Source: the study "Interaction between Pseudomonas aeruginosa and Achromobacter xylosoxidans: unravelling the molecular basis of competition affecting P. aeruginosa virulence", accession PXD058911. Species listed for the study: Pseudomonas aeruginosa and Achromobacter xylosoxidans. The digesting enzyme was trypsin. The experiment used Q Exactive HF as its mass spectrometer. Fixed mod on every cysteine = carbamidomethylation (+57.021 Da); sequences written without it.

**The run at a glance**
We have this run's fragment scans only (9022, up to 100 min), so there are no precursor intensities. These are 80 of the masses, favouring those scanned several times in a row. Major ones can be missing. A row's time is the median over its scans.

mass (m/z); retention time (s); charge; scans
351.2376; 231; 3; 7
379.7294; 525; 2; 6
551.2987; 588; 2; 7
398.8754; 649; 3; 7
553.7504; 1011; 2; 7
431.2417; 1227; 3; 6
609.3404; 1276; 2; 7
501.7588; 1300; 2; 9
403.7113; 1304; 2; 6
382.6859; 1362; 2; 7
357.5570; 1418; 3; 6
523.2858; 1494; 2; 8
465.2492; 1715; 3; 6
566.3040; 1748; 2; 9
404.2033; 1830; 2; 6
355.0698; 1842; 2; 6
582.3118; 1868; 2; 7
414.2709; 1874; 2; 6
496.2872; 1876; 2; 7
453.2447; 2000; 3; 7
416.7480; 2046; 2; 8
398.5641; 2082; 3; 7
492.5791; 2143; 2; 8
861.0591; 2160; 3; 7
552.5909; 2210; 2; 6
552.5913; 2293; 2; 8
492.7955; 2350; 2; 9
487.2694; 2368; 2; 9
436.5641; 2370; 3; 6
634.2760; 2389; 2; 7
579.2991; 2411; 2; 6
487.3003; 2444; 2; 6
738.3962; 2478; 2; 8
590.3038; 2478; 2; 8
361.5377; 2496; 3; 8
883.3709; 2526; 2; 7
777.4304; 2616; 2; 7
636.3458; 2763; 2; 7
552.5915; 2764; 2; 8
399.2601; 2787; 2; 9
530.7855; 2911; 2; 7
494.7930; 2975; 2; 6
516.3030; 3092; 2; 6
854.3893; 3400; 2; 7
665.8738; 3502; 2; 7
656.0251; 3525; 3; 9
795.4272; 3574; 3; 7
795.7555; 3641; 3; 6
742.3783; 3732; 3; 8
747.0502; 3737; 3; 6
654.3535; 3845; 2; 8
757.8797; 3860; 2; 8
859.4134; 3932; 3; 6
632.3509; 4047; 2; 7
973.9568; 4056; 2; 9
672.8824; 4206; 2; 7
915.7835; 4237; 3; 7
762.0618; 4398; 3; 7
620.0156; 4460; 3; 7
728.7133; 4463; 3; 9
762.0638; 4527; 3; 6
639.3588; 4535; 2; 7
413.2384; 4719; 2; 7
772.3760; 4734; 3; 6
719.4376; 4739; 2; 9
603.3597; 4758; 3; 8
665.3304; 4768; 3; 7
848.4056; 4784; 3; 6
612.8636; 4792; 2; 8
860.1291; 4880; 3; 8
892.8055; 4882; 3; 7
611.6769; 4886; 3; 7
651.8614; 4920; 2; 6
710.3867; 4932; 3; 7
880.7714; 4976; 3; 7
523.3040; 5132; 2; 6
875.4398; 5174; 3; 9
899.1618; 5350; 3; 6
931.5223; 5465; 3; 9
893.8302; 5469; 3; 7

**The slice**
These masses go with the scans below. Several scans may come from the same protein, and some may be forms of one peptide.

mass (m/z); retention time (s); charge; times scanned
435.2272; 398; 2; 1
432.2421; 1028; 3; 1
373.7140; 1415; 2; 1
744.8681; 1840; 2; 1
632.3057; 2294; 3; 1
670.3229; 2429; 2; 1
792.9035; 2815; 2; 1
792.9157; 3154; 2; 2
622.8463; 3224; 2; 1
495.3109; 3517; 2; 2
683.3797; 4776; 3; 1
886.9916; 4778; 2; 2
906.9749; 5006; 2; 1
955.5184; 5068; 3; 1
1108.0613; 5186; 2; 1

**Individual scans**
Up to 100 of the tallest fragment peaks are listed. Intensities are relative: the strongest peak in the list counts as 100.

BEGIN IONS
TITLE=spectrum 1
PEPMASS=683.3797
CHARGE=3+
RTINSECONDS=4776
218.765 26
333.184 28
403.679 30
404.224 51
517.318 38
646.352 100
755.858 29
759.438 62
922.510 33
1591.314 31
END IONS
Potential peptides:
* LKLFPNIDNAYLELATGR (high)
Assigned peaks: y3 at 333.184, y4 at 404.224, y5 at 517.318, y6 at 646.352, y7 at 759.438, y8 at 922.510

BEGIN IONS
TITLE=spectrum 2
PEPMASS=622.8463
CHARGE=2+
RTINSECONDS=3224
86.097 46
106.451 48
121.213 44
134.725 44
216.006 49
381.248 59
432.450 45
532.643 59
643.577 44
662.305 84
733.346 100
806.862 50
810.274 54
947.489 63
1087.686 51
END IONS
Potential peptides:
* LALTLAAAESER (high)
Assigned peaks: L/I immonium at 86.097, b4-18 at 381.248, y6 at 662.305, y7 at 733.346, y9 at 947.489

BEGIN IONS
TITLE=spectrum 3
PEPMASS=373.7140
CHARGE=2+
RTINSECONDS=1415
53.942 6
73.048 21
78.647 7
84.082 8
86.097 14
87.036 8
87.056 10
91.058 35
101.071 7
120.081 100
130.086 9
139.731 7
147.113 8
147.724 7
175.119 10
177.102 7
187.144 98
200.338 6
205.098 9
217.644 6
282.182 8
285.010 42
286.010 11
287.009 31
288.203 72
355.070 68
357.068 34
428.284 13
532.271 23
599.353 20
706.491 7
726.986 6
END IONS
Potential peptides: no reliable match

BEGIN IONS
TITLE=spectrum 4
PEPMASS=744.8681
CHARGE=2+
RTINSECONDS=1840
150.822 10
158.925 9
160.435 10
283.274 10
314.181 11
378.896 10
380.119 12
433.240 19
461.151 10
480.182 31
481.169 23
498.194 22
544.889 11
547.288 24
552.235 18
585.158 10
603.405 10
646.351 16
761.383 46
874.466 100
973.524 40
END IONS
Potential peptides:
* EGNNTVIDVNTQGK (high)
Assigned peaks: y3-18 at 314.181, y4 at 433.240, b5-18 at 498.194, y5 at 547.288, y6 at 646.351, y7 at 761.383, y8 at 874.466, y9 at 973.524

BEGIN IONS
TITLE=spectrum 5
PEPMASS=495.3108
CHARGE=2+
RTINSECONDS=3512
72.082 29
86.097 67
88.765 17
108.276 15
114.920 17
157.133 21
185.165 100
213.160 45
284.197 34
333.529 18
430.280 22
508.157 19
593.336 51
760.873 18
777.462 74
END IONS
Potential peptides:
* LVALYLAAR (very high)
Assigned peaks: V immonium at 72.082, L/I immonium at 86.097, a2 at 185.165, b2 at 213.160, b3 at 284.197, y4 at 430.280, y5 at 593.336, y7 at 777.462

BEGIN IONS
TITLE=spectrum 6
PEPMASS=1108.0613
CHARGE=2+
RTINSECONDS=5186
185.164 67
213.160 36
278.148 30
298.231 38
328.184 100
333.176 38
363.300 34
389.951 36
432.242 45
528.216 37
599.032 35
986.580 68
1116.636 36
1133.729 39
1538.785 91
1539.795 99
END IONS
Potential peptides:
* VIDFSDPYYESGLAILVGEK (high)
Assigned peaks: a2 at 185.164, b2 at 213.160, b3 at 328.184, y3 at 333.176, y4 at 432.242, y10 at 986.580, y14 at 1538.785, y14 isotope at 1539.795

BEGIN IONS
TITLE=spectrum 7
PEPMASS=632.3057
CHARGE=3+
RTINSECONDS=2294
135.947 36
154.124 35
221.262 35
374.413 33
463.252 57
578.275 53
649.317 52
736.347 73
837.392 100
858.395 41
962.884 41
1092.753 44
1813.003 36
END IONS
Potential peptides:
* EHLTETFTVTSADGTTGK (high)
Assigned peaks: y5 at 463.252, y6 at 578.275, y7 at 649.317, y8 at 736.347, y9 at 837.392, b7 at 858.395

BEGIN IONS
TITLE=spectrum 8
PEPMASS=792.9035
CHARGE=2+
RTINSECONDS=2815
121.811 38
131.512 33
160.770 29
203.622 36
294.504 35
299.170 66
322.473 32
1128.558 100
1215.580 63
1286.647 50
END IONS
Potential peptides:
* NALASPGSGGDLGEAIR (low)
Assigned peaks: b3 at 299.170, y12 at 1128.558, y13 at 1215.580, y14 at 1286.647

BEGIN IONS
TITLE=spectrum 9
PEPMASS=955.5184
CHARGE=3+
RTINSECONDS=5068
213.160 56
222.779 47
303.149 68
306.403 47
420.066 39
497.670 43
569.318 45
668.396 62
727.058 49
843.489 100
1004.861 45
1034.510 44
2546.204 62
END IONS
Potential peptides:
* IVLENVDLTQGGQLNN(+0.98)QAIINDLLQK (very low)
* IVLENVDLTQGGQLN(+0.98)NQAIINDLLQK (very low)
* IVLENVDLTQGGQLNNQAIINDLLQK via the M+1 peak (very low)
* IVLENVDLTQGGQLNNQ(+0.98)AIINDLLQK (very low)
The extra dalton could be deamidation or an isotope peak.
Assigned peaks for the leading candidate: b2 at 213.160, b5 at 569.318, b6 at 668.396, y7 at 843.489

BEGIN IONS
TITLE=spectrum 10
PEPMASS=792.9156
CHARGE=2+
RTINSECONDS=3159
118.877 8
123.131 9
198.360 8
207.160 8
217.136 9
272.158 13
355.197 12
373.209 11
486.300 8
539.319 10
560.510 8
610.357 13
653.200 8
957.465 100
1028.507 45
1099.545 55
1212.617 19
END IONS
Potential peptides:
* TGLTLAAPEAAGEVER (high)
Assigned peaks: b3 at 272.158, b4-18 at 355.197, b4 at 373.209, b5 at 486.300, b6-18 at 539.319, b7-18 at 610.357, y9 at 957.465, y10 at 1028.507, y11 at 1099.545, y12 at 1212.617

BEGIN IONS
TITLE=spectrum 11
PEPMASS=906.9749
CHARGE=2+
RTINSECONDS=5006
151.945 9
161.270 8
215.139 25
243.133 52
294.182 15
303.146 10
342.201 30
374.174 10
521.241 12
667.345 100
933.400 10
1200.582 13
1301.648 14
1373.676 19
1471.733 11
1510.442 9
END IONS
Potential peptides:
* ELVVATDTAFVPFEFK (high)
Assigned peaks: a2 at 215.139, b2 at 243.133, y2 at 294.182, b3 at 342.201, internal-PFEF at 521.241, y5 at 667.345, y10 at 1200.582, y11 at 1301.648, y13 at 1471.733

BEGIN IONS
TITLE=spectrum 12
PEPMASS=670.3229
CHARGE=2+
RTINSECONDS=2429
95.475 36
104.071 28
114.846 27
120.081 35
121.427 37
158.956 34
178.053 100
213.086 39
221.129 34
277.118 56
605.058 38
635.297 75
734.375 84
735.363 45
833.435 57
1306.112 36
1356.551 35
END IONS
Potential peptides:
* ETFEVVSADGTGK (high)
Assigned peaks: F immonium at 120.081, b2-18 at 213.086, y7 at 635.297, y8 at 734.375, y9 at 833.435

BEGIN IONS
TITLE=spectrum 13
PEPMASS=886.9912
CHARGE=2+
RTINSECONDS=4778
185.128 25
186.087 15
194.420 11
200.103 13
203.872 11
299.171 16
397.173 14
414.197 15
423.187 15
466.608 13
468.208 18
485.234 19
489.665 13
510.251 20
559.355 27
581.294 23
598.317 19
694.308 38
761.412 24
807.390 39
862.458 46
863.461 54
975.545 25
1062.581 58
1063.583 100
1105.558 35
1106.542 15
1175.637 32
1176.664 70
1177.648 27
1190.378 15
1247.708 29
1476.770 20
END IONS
Potential peptides:
* LAIDNALSITSDGLTIR (high)
Assigned peaks: b2 at 185.128, internal-NAL at 299.171, internal-AIDN at 414.197, b5-17 at 510.251, y5 at 559.355, b6-17 at 581.294, b6 at 598.317, y7 at 761.412, y8 at 862.458, y9 at 975.545, y10 at 1062.581

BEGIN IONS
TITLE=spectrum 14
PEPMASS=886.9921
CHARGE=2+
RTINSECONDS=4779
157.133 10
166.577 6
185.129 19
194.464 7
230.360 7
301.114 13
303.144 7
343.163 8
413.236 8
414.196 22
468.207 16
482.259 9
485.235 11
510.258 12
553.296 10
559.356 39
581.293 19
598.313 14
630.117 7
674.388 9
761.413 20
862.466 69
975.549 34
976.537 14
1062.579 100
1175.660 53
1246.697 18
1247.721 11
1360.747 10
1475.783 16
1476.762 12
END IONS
The same precursor as scan 13 and at about the same time. Shared peaks include scan 13's b2, b6, y5, y7, y8, y9 and y10.
Potential peptides:
* LAIDNALSITSDGLTIR (very high)
Assigned peaks: a2 at 157.133, b2 at 185.129, internal-DNA at 301.114, internal-IDN at 343.163, b4 at 413.236, internal-AIDN at 414.196, b5-17 at 510.258, y5 at 559.356, b6-17 at 581.293, b6 at 598.313, y6 at 674.388, y7 at 761.413, y8 at 862.466, y9 at 975.549, y10 at 1062.579, y11 at 1175.660, y12 at 1246.697, y13 at 1360.747, y14 at 1475.783

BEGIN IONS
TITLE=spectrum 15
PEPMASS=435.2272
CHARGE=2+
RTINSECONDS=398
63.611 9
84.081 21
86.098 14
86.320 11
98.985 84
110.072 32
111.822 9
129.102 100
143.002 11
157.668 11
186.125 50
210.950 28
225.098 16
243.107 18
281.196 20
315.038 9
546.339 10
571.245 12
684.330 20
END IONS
Potential peptides:
* GKLNVDHS (high)
Assigned peaks: K-17 immonium at 84.081, L/I immonium at 86.098, H immonium at 110.072, b2 at 186.125, y2-18 at 225.098, y2 at 243.107, b3-18 at 281.196, y5 at 571.245, y6 at 684.330

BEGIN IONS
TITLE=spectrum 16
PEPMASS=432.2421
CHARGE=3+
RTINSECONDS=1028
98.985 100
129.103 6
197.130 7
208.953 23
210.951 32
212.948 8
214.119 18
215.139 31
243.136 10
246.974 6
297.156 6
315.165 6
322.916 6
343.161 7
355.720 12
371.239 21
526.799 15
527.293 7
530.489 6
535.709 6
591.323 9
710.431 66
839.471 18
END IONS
Potential peptides:
* LEGGVEPNKPVR (high)
Assigned peaks: internal-PV at 197.130, internal-GGV at 214.119, a2 at 215.139, b2 at 243.136, internal-EGGV at 343.161, y6(2+) at 355.720, y3 at 371.239, y10(2+) at 526.799, y11(2+) at 591.323, y6 at 710.431, y7 at 839.471

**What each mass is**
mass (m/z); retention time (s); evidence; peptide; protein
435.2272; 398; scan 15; GKLNVDHS; VCBS domain-containing protein (A0A9X3R7F6)
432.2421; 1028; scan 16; LEGGVEPNKPVR; eta
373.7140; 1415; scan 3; unknown; -
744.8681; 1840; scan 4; EGNNTVIDVNTQGK; VCBS domain-containing protein (A0A9X3R7F6)
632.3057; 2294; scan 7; EHLTETFTVTSADGTTGK; VCBS domain-containing protein (A0A9X3R7F6)
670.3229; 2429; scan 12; ETFEVVSADGTGK; VCBS domain-containing protein (A0A9X3R7F6)
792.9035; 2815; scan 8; NALASPGSGGDLGEAIR (uncertain); eta, if the peptide is right
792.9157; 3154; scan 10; TGLTLAAPEAAGEVER; eta
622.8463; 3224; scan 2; LALTLAAAESER; eta
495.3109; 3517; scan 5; LVALYLAAR; eta
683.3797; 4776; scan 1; LKLFPNIDNAYLELATGR; glnH
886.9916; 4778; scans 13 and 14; LAIDNALSITSDGLTIR; eta
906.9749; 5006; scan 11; ELVVATDTAFVPFEFK; glnH
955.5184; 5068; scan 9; IVLENVDLTQGGQLNN(+0.98)QAIINDLLQK (only a guess); VCBS domain-containing protein (A0A9X3R7F6), if the peptide is right
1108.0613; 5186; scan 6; VIDFSDPYYESGLAILVGEK; glnH

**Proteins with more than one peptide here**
- Scans 1, 6 and 11: 3 peptides of Glutamine ABC transporter substrate-binding protein GlnH (glnH, A0A0M7HE32, Alcaligenes xylosoxydans). These scans cover residues 30-45, 104-123 and 159-176 of its 250 residues.
- Scans 2, 5, 10, 13, 14 and 16: 5 peptides of Exotoxin A (eta, P11439, Pseudomonas aeruginosa). These scans cover residues 83-111, 319-327, 363-374 and 539-554 of its 638 residues. Scan 8 may belong here too.
- Scans 4, 7, 12 and 15: 4 peptides of VCBS domain-containing protein (O9570_22700, A0A9X3R7F6, Alcaligenes xylosoxydans). These scans cover residues 312-329, 632-644, 1428-1441 and 1477-1484 of its 1484 residues. Scan 9 may belong here too.